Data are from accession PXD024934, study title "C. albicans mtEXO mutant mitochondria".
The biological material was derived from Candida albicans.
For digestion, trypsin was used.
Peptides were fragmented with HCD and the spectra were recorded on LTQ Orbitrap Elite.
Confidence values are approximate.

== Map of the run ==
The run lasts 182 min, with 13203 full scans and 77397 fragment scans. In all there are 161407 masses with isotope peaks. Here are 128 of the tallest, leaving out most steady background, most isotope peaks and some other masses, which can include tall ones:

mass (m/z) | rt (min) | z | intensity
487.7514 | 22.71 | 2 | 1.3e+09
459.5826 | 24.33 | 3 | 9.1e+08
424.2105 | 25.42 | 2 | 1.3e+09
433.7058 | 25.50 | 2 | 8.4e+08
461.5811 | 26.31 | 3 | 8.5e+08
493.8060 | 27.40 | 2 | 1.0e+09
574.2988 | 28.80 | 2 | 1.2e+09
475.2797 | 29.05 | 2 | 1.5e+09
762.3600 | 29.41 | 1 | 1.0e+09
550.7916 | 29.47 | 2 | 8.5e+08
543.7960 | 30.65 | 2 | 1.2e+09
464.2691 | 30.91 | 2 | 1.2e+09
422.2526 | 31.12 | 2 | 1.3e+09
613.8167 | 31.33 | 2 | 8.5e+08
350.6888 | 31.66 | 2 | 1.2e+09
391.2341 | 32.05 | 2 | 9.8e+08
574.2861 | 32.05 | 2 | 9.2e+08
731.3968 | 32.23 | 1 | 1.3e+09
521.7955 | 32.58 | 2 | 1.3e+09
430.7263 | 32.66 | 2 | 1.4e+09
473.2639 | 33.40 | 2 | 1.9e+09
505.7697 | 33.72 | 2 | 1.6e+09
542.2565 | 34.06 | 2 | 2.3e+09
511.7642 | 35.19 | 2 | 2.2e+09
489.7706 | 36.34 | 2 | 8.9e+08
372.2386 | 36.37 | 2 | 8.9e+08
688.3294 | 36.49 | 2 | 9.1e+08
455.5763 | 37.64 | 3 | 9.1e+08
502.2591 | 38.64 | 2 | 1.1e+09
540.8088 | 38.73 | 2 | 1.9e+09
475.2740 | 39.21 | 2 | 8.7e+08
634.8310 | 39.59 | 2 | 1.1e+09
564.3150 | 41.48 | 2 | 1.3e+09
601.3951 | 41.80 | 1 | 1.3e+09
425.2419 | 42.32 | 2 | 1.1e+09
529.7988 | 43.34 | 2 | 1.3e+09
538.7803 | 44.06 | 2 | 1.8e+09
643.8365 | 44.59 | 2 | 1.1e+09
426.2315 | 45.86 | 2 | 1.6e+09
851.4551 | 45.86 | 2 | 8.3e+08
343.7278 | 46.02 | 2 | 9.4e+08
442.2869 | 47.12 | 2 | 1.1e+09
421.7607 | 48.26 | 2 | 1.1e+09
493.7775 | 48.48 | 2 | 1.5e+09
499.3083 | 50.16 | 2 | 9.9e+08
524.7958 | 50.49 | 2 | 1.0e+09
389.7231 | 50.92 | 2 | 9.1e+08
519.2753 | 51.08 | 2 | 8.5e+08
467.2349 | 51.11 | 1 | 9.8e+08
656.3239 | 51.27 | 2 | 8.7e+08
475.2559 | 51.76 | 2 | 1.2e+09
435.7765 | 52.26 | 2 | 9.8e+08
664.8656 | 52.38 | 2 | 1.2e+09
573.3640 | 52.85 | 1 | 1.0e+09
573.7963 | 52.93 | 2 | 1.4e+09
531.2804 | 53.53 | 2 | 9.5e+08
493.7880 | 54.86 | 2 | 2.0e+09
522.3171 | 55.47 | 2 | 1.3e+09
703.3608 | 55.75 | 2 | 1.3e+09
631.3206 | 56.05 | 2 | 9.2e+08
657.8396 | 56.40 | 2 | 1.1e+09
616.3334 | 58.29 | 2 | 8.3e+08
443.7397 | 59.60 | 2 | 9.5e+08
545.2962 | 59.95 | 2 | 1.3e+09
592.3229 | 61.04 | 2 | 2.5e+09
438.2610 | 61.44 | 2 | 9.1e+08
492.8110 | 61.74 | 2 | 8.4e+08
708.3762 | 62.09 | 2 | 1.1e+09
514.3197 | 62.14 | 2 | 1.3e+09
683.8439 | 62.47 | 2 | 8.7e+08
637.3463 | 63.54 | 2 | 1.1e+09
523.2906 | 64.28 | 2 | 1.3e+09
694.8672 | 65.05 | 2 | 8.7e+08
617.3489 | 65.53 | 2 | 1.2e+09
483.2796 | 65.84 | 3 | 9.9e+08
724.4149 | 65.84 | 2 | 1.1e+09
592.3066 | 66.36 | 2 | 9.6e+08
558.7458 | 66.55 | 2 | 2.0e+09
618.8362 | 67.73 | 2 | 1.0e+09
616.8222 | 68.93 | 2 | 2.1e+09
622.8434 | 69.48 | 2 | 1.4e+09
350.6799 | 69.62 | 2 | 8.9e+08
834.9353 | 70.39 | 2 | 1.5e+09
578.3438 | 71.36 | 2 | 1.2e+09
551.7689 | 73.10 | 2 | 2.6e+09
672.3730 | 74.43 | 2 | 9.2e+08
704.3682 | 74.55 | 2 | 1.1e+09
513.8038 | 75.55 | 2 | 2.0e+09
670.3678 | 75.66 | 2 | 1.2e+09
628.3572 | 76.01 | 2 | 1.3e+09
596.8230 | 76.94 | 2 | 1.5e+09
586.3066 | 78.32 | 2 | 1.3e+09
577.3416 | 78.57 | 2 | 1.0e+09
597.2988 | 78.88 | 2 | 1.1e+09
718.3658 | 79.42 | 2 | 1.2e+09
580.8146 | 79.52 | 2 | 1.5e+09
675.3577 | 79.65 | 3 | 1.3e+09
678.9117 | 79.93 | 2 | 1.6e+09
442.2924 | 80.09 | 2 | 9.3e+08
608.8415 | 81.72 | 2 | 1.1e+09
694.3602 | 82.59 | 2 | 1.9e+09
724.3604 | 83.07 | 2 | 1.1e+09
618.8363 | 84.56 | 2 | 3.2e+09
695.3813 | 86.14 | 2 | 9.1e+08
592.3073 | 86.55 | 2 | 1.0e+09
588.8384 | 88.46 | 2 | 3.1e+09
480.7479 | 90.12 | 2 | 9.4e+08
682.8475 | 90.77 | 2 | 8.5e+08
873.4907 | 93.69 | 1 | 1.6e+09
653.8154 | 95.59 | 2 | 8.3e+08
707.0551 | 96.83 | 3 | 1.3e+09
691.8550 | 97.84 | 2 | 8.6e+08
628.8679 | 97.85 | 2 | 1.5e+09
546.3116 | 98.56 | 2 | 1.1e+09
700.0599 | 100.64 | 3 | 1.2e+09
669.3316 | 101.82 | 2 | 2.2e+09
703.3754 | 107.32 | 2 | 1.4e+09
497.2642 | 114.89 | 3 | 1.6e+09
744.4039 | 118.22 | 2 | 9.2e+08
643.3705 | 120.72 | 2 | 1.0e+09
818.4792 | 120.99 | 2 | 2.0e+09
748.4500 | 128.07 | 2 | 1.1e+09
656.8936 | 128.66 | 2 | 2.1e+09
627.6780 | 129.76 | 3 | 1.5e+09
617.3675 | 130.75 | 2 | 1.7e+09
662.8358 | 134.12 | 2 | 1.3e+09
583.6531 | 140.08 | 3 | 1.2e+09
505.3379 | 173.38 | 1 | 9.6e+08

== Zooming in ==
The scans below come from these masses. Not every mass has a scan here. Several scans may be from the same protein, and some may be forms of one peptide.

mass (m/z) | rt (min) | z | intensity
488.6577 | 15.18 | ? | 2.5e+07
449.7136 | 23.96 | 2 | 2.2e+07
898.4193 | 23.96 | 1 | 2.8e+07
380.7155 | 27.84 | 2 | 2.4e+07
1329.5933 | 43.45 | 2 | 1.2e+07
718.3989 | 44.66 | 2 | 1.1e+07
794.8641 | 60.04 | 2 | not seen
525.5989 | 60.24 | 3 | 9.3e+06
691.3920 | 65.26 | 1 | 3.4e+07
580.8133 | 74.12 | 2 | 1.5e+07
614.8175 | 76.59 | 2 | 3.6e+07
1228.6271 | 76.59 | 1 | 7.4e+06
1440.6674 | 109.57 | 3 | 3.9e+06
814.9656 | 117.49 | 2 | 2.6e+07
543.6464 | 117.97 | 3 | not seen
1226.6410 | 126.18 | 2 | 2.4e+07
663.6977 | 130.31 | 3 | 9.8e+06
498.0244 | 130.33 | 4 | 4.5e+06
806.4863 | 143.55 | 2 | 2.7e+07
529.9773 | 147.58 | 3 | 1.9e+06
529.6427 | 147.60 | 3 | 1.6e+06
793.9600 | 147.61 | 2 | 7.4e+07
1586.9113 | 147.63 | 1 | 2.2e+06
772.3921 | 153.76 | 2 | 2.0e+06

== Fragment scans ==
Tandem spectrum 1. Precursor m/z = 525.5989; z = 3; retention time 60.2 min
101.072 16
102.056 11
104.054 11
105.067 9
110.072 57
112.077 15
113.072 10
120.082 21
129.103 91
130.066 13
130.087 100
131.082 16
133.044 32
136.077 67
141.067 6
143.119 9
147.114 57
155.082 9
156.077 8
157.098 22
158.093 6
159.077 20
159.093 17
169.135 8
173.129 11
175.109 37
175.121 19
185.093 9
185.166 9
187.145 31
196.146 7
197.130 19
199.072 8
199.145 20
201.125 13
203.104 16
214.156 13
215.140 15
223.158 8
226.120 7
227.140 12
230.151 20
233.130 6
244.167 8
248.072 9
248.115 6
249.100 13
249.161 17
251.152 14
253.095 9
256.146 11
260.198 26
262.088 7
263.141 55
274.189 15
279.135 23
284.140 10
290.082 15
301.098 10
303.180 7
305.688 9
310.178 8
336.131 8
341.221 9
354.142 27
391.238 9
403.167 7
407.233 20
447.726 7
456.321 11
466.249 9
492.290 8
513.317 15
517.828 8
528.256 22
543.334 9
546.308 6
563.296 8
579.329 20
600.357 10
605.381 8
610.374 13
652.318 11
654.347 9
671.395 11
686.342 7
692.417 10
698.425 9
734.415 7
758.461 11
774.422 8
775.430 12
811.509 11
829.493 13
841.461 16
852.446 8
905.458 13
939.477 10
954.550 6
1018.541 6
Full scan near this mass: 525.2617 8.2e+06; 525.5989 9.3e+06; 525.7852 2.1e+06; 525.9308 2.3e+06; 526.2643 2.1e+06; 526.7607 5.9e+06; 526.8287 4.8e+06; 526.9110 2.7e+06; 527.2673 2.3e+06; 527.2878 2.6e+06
Fragment ions: no ion series assigned
Possible identities: not identified

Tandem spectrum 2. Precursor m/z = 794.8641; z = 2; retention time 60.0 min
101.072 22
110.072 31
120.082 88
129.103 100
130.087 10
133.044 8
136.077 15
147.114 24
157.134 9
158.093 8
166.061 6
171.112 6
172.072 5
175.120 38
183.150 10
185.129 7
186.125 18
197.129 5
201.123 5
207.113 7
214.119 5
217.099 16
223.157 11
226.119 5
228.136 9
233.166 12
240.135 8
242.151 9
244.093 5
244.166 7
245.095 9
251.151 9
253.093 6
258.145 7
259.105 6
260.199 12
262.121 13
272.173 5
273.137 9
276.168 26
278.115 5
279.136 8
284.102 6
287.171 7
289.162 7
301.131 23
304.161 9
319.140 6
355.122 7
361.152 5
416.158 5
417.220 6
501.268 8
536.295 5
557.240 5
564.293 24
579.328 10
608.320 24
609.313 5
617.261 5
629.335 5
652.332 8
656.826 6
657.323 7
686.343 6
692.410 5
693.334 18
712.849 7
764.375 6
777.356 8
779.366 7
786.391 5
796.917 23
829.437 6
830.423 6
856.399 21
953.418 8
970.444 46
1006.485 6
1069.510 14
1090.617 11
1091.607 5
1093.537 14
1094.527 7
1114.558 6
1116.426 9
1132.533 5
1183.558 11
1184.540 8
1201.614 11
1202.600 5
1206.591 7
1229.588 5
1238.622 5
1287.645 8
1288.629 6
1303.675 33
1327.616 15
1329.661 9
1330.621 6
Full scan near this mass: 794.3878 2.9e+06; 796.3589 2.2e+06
Fragment ions: y1 +R (175.12), y2 +N (289.16), y3 +Q (417.22), y4 +F (564.29), y5 +E (693.33), y6 +Y (856.40), y7 +N (970.44), y8 +V (1069.51), y9 +N (1183.56), y11 +GS (1327.62), b2 +FN (262.12), b3 +G (319.14), y1-NH3 (158.09), y7-NH3 (953.42), b2-NH3 (245.10), b3-H2O (301.13), internal-NGS (259.11), immonium Q (101.07), immonium F (120.08), immonium Y (136.08)
Possible identities:
1. FNGSNVNYEFQNR: confident, 99%

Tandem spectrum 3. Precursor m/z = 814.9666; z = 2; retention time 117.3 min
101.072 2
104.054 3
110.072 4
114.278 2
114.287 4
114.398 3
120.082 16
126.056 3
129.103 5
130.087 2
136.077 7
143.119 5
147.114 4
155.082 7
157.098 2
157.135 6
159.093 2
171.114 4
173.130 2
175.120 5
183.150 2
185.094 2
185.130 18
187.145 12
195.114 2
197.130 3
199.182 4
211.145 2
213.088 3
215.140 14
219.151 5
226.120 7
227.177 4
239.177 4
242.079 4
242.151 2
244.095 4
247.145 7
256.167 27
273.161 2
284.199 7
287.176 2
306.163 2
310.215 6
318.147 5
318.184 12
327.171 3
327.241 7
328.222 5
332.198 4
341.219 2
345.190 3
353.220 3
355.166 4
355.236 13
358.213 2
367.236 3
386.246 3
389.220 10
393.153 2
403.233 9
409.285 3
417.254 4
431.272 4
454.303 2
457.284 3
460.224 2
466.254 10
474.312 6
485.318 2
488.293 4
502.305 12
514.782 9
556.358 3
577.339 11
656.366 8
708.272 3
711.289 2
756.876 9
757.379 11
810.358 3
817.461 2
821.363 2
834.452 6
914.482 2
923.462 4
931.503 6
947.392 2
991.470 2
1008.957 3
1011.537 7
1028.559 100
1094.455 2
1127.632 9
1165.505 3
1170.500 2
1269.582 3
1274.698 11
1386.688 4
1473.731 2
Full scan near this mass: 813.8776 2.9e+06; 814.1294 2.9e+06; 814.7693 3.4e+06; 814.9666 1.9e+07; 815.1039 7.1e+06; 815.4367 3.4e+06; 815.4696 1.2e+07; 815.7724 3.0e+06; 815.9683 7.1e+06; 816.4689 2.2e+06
Fragment ions: y1 +R (175.12), y7 (834.45), y8 +P (931.50), y8++ (466.25), y9 +P (1028.56), y9++ (514.78), y10 +V (1127.63), y11 +F (1274.70), b2 +AL (185.13), b3 +A (256.17), b4 +V (355.24), b5 +F (502.31), y8-NH3 (914.48), y9-NH3 (1011.54), a2 (157.14), a4 (327.24), a5 (474.31), internal-AV-CO (143.12), internal-PS-CO (157.10), internal-AV (171.11), internal-PS (185.09), internal-PP (195.11), internal-VP (197.13), internal-VF-CO (219.15), internal-LQ (242.15), internal-VF (247.15), internal-LAV (284.20), internal-AVF (318.18), internal-AVFV (417.25), immonium Q (101.07), immonium F (120.08), immonium Y (136.08)
Possible identities:
1. ALAVFVPPPSLQAYR: confident, 99%
Likely also present: TILIGVPGAFSPAC[Carbamidomethyl]SASHVPGYIK/3 at m/z 814.77, with y1 (147.11), b2 (215.14), b3 (328.22), y5 (577.34), y13 (1386.69), y14 (1473.73)

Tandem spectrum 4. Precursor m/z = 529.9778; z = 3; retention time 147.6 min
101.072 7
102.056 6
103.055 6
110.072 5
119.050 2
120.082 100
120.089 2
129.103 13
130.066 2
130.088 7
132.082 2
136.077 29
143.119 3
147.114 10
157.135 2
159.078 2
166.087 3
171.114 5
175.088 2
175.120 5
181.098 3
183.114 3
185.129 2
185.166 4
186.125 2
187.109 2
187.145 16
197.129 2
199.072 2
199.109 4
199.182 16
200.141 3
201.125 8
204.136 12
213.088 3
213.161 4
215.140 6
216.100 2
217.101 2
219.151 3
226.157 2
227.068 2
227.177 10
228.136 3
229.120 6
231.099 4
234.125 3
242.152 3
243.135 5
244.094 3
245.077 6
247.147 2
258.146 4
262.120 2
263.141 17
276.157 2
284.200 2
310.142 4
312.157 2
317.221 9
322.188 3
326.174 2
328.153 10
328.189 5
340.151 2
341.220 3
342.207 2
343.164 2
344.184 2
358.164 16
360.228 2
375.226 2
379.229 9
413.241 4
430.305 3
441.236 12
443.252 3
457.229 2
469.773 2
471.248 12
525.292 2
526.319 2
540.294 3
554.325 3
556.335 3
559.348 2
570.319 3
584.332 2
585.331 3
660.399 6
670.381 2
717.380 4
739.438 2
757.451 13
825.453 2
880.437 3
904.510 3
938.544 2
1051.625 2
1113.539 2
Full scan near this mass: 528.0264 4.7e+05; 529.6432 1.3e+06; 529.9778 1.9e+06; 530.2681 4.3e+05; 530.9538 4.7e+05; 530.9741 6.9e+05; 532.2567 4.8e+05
Fragment ions: y1 +K (147.11), y2 +G (204.14), y3 +I (317.22), y4 +I (430.31), y5 +E (559.35), y6 +T (660.40), y7 +P (757.45), y7++ (379.23), b2 +IL (227.18), b4 +ED (471.25), b5 +L (584.33), y1-H2O (129.10), y1-NH3 (130.09), y2-H2O (186.13), y2-NH3 (187.11), y6-NH3++ (322.19), y7-H2O (739.44), a2 (199.18), a4 (443.25), a5 (556.34), internal-IIG (284.20), internal-PTE-H2O (310.14), internal-TEI-H2O (326.17), internal-PTE (328.15), internal-DLV (328.19), internal-LED-H2O (340.15), internal-TEI (344.18), internal-LED (358.16), internal-LVF (360.23), internal-EIIG (413.24), internal-PTEI (441.24), internal-PTEII (554.33), immonium E (102.06), immonium F (120.08), b5 isotope (585.33)
Possible identities:
1. ILEDLVFPTEIIGK isolated at M+1: confident, 99%

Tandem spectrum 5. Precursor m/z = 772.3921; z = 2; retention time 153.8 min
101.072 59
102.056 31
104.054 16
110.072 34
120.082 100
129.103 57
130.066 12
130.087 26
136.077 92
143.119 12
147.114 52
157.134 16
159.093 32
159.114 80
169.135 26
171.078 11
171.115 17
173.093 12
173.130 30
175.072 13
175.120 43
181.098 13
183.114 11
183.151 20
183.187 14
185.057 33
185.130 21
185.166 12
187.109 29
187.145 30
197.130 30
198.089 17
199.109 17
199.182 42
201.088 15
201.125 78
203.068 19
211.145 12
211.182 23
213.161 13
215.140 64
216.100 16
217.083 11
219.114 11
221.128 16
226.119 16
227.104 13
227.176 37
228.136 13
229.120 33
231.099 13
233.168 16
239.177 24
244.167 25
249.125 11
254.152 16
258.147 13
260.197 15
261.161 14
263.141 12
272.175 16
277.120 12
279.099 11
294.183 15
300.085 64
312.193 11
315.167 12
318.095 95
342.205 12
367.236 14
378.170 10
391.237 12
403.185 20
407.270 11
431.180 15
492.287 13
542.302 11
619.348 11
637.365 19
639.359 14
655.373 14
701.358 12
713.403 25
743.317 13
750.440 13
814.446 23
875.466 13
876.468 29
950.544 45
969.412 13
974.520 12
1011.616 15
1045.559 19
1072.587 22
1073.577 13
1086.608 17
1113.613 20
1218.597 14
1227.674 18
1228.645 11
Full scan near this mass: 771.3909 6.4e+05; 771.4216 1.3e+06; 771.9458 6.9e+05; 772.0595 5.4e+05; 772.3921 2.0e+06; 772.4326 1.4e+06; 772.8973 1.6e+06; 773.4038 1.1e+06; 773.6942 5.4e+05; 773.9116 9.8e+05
Fragment ions: y1 +K (147.11), y3 +LM (391.24), y4 +T (492.29), y5 +F (639.36), y8 +PTI (950.54), y9 +Y (1113.61), b2 +DS (203.07), b3 +D (318.10), b4 +I (431.18), y1-H2O (129.10), y1-NH3 (130.09), b2-H2O (185.06), b3-H2O (300.09), a2 (175.07), a4 (403.19), internal-PTI-H2O (294.18), internal-PTI (312.19), immonium M (104.05), immonium F (120.08), immonium Y (136.08)
Possible identities:
1. DSDIYPTIFTLMK: confident, 98%

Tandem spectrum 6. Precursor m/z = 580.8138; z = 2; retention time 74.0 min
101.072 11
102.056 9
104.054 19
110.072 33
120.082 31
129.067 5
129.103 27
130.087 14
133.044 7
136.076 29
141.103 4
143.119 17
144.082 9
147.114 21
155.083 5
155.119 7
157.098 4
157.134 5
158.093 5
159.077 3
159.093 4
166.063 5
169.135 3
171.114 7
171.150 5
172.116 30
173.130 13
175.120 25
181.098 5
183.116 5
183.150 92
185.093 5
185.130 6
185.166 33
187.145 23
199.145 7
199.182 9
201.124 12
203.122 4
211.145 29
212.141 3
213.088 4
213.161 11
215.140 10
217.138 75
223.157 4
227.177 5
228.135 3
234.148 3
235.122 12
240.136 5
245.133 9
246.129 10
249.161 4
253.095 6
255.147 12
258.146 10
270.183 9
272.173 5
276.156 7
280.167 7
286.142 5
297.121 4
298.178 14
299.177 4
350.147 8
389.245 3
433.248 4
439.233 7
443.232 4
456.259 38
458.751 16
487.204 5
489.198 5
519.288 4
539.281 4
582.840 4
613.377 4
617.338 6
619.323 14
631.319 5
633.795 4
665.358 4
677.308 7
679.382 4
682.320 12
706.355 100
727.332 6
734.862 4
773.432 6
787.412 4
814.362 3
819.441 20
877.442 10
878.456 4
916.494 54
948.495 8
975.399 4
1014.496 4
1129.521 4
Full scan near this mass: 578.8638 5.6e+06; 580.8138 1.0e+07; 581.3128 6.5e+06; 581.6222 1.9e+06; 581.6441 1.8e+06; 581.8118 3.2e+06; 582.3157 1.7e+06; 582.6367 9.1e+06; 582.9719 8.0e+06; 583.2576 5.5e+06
Fragment ions: y1 +R (175.12), y2 +P (272.17), y4 +PS (456.26), y5 +Y (619.32), y6 +S (706.36), y7 +I (819.44), y8 +P (916.49), y8++ (458.75), b2 +MI (245.13), y1-NH3 (158.09), y2-NH3 (255.15), y4-NH3 (439.23), a2 (217.14), internal-PIS-H2O (280.17), internal-PIS (298.18), immonium M (104.05), immonium Y (136.08)
Possible identities:
1. MIPISYPSPR: confident, 99%

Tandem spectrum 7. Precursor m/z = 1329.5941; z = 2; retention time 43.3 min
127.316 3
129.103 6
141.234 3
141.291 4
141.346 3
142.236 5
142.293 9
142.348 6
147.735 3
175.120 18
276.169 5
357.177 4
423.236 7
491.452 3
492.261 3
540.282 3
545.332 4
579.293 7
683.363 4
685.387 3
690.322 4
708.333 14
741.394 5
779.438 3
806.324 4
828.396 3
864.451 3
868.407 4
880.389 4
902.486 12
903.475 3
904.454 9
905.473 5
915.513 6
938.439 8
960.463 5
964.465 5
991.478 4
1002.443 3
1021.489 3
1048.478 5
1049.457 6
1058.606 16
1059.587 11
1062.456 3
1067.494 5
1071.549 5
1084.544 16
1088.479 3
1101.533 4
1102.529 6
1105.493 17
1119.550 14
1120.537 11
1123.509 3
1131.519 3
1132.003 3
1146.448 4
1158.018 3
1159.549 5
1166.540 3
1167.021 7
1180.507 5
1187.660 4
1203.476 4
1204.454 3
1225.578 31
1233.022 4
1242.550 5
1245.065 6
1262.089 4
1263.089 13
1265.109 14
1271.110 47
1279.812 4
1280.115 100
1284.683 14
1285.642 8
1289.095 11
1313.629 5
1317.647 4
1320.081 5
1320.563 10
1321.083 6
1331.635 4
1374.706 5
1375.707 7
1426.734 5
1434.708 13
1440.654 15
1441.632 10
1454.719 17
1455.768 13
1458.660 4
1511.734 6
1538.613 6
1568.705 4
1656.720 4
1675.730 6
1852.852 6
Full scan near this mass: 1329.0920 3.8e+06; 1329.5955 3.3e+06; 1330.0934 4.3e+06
Fragment ions: no ion series assigned
Possible identities: no peptide assigned

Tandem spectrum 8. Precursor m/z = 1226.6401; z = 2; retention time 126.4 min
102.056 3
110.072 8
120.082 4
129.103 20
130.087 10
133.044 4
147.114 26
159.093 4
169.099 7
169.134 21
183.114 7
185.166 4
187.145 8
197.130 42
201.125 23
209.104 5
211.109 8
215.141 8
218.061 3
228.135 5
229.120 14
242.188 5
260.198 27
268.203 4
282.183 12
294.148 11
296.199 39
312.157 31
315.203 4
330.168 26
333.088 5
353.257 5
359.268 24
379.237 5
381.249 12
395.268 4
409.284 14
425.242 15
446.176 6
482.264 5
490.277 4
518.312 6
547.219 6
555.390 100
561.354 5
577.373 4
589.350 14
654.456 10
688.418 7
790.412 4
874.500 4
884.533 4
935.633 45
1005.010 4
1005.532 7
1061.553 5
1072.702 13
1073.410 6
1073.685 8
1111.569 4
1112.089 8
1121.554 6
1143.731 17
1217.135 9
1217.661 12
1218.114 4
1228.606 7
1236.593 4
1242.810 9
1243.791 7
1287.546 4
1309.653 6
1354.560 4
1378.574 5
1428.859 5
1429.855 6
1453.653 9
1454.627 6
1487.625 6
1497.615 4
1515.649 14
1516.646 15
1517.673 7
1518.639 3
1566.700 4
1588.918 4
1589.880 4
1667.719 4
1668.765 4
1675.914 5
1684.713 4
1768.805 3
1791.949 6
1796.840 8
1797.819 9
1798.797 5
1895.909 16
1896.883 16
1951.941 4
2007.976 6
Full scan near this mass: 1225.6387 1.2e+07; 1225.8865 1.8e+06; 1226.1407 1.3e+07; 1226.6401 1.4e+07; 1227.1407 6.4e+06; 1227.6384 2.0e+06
Fragment ions: no ion series assigned
Possible identities: not identified
Part of the spectrum fits: EVTLGC[Carbamidomethyl]DSC[Carbamidomethyl]WVAHPALVPVVLK/2 at m/z 1225.64, with y1 (147.11), b2 (229.12), y2 (260.20), b3 (330.17), y3 (359.27), y5 (555.39), y6 (654.46), y9 (935.63), y11 (1143.73), b12 (1378.57)

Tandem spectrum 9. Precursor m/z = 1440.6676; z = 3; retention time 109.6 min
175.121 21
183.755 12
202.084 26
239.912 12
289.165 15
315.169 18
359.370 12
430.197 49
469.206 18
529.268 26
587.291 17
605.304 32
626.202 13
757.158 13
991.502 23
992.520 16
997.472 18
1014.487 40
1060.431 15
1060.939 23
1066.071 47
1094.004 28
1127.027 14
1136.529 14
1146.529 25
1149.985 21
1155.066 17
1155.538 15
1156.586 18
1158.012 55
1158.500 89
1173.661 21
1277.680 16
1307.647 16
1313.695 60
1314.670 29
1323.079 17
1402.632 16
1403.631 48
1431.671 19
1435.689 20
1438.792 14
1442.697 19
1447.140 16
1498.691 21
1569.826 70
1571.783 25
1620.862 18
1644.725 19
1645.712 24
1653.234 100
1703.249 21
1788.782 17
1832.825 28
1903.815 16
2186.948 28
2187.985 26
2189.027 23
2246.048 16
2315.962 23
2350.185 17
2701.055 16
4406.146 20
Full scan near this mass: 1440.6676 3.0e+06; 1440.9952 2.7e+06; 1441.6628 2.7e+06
Fragment ions: y1 +R (175.12), y3 +GG (289.17), y6 +SQT (605.30), y11 (1146.53), y21++ (1158.01), y25++ (1403.63), y26++ +S (1447.14), y30++ (1653.23), b2 +NS (202.08), b3 +L (315.17), b4 +D (430.20), b5 +V (529.27), b10 (1014.49), y6-H2O (587.29), y30-NH3++ (1644.73), b10-NH3 (997.47), b13-H2O (1307.65)
Possible identities:
1. NSLDVQSGNVPTLTSYTNLPVSEC[Carbamidomethyl]AIC[Carbamidomethyl]HDNNNQASQTGGR isolated at M+1: fairly confident, 85%

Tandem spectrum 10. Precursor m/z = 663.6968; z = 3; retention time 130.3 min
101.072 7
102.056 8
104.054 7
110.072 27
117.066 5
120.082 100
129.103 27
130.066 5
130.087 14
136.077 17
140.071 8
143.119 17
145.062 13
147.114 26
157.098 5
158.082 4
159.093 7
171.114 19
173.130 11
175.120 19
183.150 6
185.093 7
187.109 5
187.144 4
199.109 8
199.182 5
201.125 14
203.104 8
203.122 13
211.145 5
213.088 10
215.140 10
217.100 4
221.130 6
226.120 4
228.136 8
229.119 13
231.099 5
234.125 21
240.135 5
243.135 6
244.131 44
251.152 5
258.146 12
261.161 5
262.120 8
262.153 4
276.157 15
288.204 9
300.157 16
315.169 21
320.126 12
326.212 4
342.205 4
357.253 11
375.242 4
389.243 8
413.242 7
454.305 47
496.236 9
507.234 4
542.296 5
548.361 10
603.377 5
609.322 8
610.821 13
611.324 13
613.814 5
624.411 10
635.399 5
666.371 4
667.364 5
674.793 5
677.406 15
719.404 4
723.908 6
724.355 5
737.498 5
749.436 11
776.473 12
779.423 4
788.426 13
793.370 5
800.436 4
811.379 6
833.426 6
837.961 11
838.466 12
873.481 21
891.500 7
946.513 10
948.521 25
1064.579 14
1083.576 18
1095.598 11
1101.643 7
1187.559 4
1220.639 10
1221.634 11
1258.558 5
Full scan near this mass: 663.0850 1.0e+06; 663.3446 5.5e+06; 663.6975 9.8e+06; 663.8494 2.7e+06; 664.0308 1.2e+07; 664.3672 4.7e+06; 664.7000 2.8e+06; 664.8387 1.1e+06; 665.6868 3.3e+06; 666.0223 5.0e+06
Fragment ions: y1 +K (147.11), y2 +E (276.16), y3 +L (389.24), y5 +TL (603.38), y7 +DD (833.43), y8 +L (946.51), y9 +H (1083.58), y9++ (542.30), y10 +H (1220.64), y10++ (610.82), y11++ +I (667.36), y12++ +I (723.91), y13++ +E (788.43), y14++ +V (837.96), y15++ +A (873.48), b2 +SG (145.06), b3 +V (244.13), b4 +A (315.17), y1-H2O (129.10), y1-NH3 (130.09), y2-H2O (258.15), y13-H2O++ (779.42), b3-H2O (226.12), a2 (117.07), internal-GVA (228.14), internal-AVE (300.16), internal-VEI (342.21), internal-AVEI (413.24), immonium E (102.06), immonium H (110.07), y10++ isotope (611.32), y14++ isotope (838.47), y10 isotope (1221.63)
Possible identities:
1. SGVAVEIIHHLDDTLLEK: confident, 99%
Likely also present: ETFGDVEFILR/2 at m/z 663.34, with y1 (175.12), b2 (231.10), y2 (288.20), y4 (548.36), y5 (677.41), y6 (776.47), y7 (891.50), y8 (948.52), y9 (1095.60)

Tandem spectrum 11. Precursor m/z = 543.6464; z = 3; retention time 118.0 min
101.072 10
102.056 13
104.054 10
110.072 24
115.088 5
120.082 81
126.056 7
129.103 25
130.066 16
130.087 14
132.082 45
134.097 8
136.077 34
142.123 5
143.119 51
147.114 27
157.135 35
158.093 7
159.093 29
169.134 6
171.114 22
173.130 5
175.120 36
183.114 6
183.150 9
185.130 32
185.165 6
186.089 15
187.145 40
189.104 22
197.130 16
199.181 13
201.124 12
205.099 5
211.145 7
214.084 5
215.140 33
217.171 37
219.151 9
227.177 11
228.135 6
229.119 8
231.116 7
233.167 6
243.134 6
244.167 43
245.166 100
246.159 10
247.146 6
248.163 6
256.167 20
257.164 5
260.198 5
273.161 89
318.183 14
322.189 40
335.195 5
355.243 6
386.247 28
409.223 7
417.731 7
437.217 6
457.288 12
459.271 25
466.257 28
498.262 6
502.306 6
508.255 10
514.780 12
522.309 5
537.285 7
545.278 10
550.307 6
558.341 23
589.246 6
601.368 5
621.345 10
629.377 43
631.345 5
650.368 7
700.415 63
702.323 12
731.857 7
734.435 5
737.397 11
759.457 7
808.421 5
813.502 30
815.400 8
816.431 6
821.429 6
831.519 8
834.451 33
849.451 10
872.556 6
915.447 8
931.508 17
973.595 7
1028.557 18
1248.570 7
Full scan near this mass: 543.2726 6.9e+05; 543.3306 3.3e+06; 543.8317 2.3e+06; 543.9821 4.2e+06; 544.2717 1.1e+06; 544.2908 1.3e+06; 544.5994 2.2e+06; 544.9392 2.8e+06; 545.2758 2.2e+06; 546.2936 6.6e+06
Same neutral mass as scan 3, at another charge. The peaks in common include scan 3's b3, b5, y1, y7, y8, y8++, y9 and y9++.
Fragment ions: y1 +R (175.12), y3 +AY (409.22), y4 +Q (537.29), y5 +L (650.37), y6 +S (737.40), y7 +P (834.45), y7++ (417.73), y8 +P (931.51), y8++ (466.26), y9 +P (1028.56), y9++ (514.78), b2 +AL (185.13), b3 +A (256.17), b5 +VF (502.31), b6 +V (601.37), y1-NH3 (158.09), y7-H2O (816.43), a2 (157.14), internal-AVF (318.18), immonium Q (101.07), immonium F (120.08), immonium Y (136.08)
Possible identities:
1. ALAVFVPPPSLQAYR: confident, 99%

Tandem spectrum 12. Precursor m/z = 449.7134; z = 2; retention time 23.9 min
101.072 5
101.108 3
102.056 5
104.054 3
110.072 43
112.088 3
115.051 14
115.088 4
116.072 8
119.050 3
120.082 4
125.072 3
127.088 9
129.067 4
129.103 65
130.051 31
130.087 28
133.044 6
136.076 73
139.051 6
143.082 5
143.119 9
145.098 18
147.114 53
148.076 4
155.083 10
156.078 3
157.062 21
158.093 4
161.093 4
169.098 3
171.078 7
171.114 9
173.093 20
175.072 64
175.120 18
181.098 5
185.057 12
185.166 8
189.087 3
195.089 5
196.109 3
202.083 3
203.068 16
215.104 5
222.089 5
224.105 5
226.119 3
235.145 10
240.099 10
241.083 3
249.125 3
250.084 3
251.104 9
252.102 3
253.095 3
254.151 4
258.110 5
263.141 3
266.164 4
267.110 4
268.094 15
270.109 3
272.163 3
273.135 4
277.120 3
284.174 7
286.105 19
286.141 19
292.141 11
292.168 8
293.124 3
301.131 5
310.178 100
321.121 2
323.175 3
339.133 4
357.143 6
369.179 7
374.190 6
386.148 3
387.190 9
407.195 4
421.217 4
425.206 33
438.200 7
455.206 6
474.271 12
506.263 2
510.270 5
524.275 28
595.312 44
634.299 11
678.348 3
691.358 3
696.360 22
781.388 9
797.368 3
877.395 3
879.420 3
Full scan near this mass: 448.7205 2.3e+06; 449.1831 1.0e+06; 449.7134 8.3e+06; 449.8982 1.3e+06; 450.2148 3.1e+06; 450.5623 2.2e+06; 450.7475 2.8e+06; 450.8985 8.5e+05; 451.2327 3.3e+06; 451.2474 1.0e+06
Fragment ions: y1 +K (147.11), y2 +Y (310.18), y3 +D (425.21), y4 +V (524.28), y5 +A (595.31), y6 +T (696.36), b2 +DS (203.07), y1-H2O (129.10), y1-NH3 (130.09), y2-H2O (292.17), y3-H2O (407.20), y4-H2O (506.26), y6-H2O (678.35), b2-H2O (185.06), b3-H2O (286.11), b4-H2O (357.14), a2 (175.07), internal-AV-CO (143.12), internal-TA-CO (145.10), internal-TA-H2O (155.08), internal-ST-CO (161.09), internal-ST-H2O (171.08), internal-AV (171.11), internal-TA (173.09), internal-ST (189.09), internal-VD (215.10), internal-TAV-H2O (254.15), internal-TAV (272.16), internal-AVD (286.14), internal-TAVD (387.19), immonium K (101.11), immonium Y (136.08)
Possible identities:
1. DSTAVDYK: confident, 99%

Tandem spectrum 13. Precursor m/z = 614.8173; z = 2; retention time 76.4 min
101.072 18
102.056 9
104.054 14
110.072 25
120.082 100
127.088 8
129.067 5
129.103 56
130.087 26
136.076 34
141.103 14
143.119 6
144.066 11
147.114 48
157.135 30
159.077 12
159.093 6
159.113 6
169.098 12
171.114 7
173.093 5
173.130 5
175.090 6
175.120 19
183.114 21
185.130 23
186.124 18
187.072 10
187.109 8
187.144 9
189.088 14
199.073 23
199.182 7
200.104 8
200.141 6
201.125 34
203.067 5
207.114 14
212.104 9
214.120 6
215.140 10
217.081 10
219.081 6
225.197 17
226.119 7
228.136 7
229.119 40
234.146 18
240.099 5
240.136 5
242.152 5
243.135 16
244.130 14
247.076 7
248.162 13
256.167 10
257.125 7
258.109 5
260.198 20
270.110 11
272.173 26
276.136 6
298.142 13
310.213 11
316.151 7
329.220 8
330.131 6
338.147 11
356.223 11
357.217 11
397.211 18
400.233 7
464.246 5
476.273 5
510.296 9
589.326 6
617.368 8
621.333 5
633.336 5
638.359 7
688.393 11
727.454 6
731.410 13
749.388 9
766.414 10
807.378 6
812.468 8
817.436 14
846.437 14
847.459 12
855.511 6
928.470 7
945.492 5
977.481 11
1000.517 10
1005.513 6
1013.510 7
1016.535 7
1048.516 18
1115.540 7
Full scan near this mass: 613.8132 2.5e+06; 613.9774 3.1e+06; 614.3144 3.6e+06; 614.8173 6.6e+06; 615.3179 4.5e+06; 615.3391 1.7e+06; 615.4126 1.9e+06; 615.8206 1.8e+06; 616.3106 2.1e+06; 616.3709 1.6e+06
Fragment ions: y1 +K (147.11), y2 +S (234.15), y3 +Y (397.21), y4 +L (510.30), y5 +Q (638.36), y6 +Q (766.41), y8 +SF (1000.52), y9 +D (1115.54), b2 +LD (229.12), b3 +S (316.15), y1-H2O (129.10), y1-NH3 (130.09), y5-NH3 (621.33), y6-NH3 (749.39), b3-H2O (298.14), b8-H2O (977.48), a2 (201.13), immonium Q (101.07), immonium F (120.08), immonium Y (136.08)
Possible identities:
1. LDSFQQLYSK: confident, 99%

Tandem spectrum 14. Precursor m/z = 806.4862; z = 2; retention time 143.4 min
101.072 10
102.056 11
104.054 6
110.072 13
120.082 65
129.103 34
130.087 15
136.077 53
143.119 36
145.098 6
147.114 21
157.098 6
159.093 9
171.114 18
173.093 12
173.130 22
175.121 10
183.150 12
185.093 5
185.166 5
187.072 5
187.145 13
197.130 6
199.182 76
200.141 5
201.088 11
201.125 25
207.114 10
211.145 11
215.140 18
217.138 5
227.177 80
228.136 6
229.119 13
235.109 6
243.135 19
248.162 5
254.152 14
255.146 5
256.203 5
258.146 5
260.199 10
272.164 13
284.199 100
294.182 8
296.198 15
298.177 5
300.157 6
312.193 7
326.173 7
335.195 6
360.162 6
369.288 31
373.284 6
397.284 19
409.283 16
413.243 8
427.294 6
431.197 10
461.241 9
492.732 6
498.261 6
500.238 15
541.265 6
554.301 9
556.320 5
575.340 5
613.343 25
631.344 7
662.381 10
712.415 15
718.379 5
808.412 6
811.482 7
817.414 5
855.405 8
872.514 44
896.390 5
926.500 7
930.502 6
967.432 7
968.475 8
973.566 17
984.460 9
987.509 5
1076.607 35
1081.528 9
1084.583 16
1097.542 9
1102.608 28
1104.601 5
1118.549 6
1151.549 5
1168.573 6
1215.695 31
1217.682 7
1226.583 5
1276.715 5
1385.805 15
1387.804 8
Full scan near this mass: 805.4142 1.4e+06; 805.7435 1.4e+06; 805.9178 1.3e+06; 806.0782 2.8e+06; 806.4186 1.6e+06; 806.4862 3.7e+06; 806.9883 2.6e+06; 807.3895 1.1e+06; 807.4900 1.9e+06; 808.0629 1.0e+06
Fragment ions: y1 +K (147.11), y2 +L (260.20), y3 +L (373.28), y5 +SD (575.34), y6 +S (662.38), y8 +PI (872.51), y9 +T (973.57), y10 +E (1102.61), y11 +I (1215.70), y13 +GI (1385.81), b2 +IL (227.18), b3 +G (284.20), b4 +I (397.28), y1-H2O (129.10), y1-NH3 (130.09), a2 (199.18), a3 (256.20), a4 (369.29), internal-TPI-H2O (294.18), internal-PIS (298.18), internal-TPI (312.19), internal-GIIE (413.24), internal-PISSD (500.24), immonium E (102.06)
Possible identities:
1. ILGIIETPISSDLLK: confident, 99%

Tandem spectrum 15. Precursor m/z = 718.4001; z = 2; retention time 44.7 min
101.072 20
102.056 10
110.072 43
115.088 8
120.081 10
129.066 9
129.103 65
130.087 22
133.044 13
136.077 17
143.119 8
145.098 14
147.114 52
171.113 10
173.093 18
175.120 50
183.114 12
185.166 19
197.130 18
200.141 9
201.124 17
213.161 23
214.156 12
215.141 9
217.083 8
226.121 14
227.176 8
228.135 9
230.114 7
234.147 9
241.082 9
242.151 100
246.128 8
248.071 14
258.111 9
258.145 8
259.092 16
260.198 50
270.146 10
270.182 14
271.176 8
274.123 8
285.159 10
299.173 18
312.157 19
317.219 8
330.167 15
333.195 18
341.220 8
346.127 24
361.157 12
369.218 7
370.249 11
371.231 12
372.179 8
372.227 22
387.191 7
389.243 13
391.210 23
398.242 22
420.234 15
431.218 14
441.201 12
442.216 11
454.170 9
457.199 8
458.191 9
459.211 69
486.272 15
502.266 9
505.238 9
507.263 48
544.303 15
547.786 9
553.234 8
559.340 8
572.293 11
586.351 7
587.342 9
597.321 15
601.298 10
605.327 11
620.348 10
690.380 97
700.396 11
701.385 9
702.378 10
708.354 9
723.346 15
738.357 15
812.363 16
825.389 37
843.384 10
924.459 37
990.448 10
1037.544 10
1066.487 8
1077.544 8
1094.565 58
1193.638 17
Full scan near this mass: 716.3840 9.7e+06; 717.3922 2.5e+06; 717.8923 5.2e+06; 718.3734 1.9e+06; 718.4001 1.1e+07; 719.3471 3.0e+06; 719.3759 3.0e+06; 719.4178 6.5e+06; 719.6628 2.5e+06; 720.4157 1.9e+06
Fragment ions: y1 +K (147.11), y3 +PQ (372.23), y4 +N (486.27), y5 +D (601.30), y6 +H (738.36), y7 +S (825.39), y8 +V (924.46), y9 +I (1037.54), y10 +G (1094.57), y10++ (547.79), y11 +V (1193.64), y11++ (597.32), b2 +GA (129.07), b3 +I (242.15), b4 +V (341.22), b5 +G (398.24), y1-H2O (129.10), y1-NH3 (130.09), y2-NH3 (258.15), y10-NH3 (1077.54), b12-NH3++ (572.29), a2 (101.07), a3 (214.16), a5 (370.25), internal-IVG (270.18), internal-SHDN (454.17), immonium H (110.07)
Possible identities:
1. GAIVGIVSHDNPQK isolated at M+1: fairly confident, 90%

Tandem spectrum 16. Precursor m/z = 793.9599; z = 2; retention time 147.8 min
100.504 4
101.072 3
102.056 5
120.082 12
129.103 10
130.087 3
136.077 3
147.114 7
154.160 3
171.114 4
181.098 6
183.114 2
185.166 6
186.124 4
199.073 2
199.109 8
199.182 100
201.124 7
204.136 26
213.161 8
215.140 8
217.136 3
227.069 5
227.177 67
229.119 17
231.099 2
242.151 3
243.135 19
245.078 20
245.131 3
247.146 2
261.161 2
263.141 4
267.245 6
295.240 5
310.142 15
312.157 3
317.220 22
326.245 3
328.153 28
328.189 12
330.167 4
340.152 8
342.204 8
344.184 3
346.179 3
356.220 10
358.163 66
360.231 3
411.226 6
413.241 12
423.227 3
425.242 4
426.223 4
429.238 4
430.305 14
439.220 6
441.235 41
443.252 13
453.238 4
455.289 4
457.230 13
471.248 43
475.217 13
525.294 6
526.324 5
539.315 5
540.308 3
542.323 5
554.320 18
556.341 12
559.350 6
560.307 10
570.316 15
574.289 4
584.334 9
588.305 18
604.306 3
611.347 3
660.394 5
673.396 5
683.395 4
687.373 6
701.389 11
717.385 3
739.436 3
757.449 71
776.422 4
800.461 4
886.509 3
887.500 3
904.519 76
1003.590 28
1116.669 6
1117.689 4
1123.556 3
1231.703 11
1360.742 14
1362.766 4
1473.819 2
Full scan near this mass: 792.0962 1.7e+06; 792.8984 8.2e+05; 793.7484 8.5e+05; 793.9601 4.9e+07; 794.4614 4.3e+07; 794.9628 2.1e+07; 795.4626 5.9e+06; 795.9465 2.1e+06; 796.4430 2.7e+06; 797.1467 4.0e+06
Fragment ions: y1 +K (147.11), y2 +G (204.14), y3 +I (317.22), y4 +I (430.31), y5 +E (559.35), y6 +T (660.39), y7 +P (757.45), y8 +F (904.52), y9 +V (1003.59), y10 +L (1116.67), y11 +D (1231.70), y12 +E (1360.74), y13 +L (1473.82), b2 +IL (227.18), b3 +E (356.22), b4 +D (471.25), b5 +L (584.33), b6 +V (683.40), y1-H2O (129.10), y1-NH3 (130.09), y2-H2O (186.12), y5-NH3 (542.32), y7-H2O (739.44), y8-H2O (886.51), y8-NH3 (887.50), b4-H2O (453.24), a2 (199.18), a4 (443.25), a5 (556.34), internal-IG (171.11), internal-PT-H2O (181.10), internal-LV-CO (185.17), internal-PT (199.11), internal-DL-CO (201.12), internal-LV (213.16), internal-LE-CO (215.14), internal-FP-CO (217.14), internal-ED-H2O (227.07), internal-DL (229.12), internal-TE (231.10), internal-LE (243.14), internal-ED (245.08), internal-FP (245.13), internal-VF (247.15), internal-PTE-H2O (310.14), internal-PTE (328.15), internal-DLV (328.19), internal-LED-H2O (340.15), internal-TEI (344.18), internal-FPT (346.18), internal-LED (358.16), internal-LVF (360.23), internal-EIIG (413.24), internal-PTEI (441.24), internal-EDLV (457.23), internal-PTEII (554.32), internal-PTEIIG (611.35), immonium E (102.06), immonium F (120.08)
Possible identities:
1. ILEDLVFPTEIIGK: confident, 99%

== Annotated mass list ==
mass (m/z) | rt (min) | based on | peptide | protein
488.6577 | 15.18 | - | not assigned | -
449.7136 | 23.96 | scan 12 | DSTAVDYK | RPS7A
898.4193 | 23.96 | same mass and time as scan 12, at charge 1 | DSTAVDYK | RPS7A
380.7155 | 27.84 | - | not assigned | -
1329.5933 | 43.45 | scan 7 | not assigned | -
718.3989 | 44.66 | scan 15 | GAIVGIVSHDNPQK isolated at M+1 | SUI1 domain-containing protein (A0A1D8PCL3)
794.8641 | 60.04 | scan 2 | FNGSNVNYEFQNR | PEX2
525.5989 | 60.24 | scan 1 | not assigned | -
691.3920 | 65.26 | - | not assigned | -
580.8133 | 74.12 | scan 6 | MIPISYPSPR | PEX2
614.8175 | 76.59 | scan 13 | LDSFQQLYSK | RPS7A
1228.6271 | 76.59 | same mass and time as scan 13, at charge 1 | LDSFQQLYSK | RPS7A
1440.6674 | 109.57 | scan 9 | NSLDVQSGNVPTLTSYTNLPVSEC[Carbamidomethyl]AIC[Carbamidomethyl]HDNNNQASQTGGR isolated at M+1 | PEX2
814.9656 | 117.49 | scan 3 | ALAVFVPPPSLQAYR | RPS7A
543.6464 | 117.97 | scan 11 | ALAVFVPPPSLQAYR | RPS7A
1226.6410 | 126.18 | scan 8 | not assigned | -
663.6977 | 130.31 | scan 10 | SGVAVEIIHHLDDTLLEK | SUI1 domain-containing protein (A0A1D8PCL3)
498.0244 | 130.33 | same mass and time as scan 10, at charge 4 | SGVAVEIIHHLDDTLLEK | SUI1 domain-containing protein (A0A1D8PCL3)
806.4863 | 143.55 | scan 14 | ILGIIETPISSDLLK | PEX2
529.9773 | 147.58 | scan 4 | ILEDLVFPTEIIGK isolated at M+1 | RPS7A
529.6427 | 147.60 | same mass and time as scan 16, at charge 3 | ILEDLVFPTEIIGK | RPS7A
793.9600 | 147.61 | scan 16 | ILEDLVFPTEIIGK | RPS7A
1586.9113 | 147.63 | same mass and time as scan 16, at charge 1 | ILEDLVFPTEIIGK | RPS7A
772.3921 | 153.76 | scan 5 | DSDIYPTIFTLMK | SUI1 domain-containing protein (A0A1D8PCL3)

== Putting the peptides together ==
- Scans 2, 6, 9 and 14: 4 peptides of Ubiquitin-protein ligase peroxin 2 (PEX2, Q59ZH3). These scans cover residues 1-10, 176-203 and 239-278 of its 420 residues.
- Scans 3, 4, 11, 12, 13 and 16: 4 peptides of Small ribosomal subunit protein eS7 (RPS7A, Q5AJ93). These scans cover residues 53-67, 121-134 and 154-171 of its 186 residues.
- Scans 5, 10 and 15: 3 peptides of SUI1 domain-containing protein (CAALFM_C101900CA, A0A1D8PCL3). These scans cover residues 80-92, 132-145 and 166-183 of its 505 residues.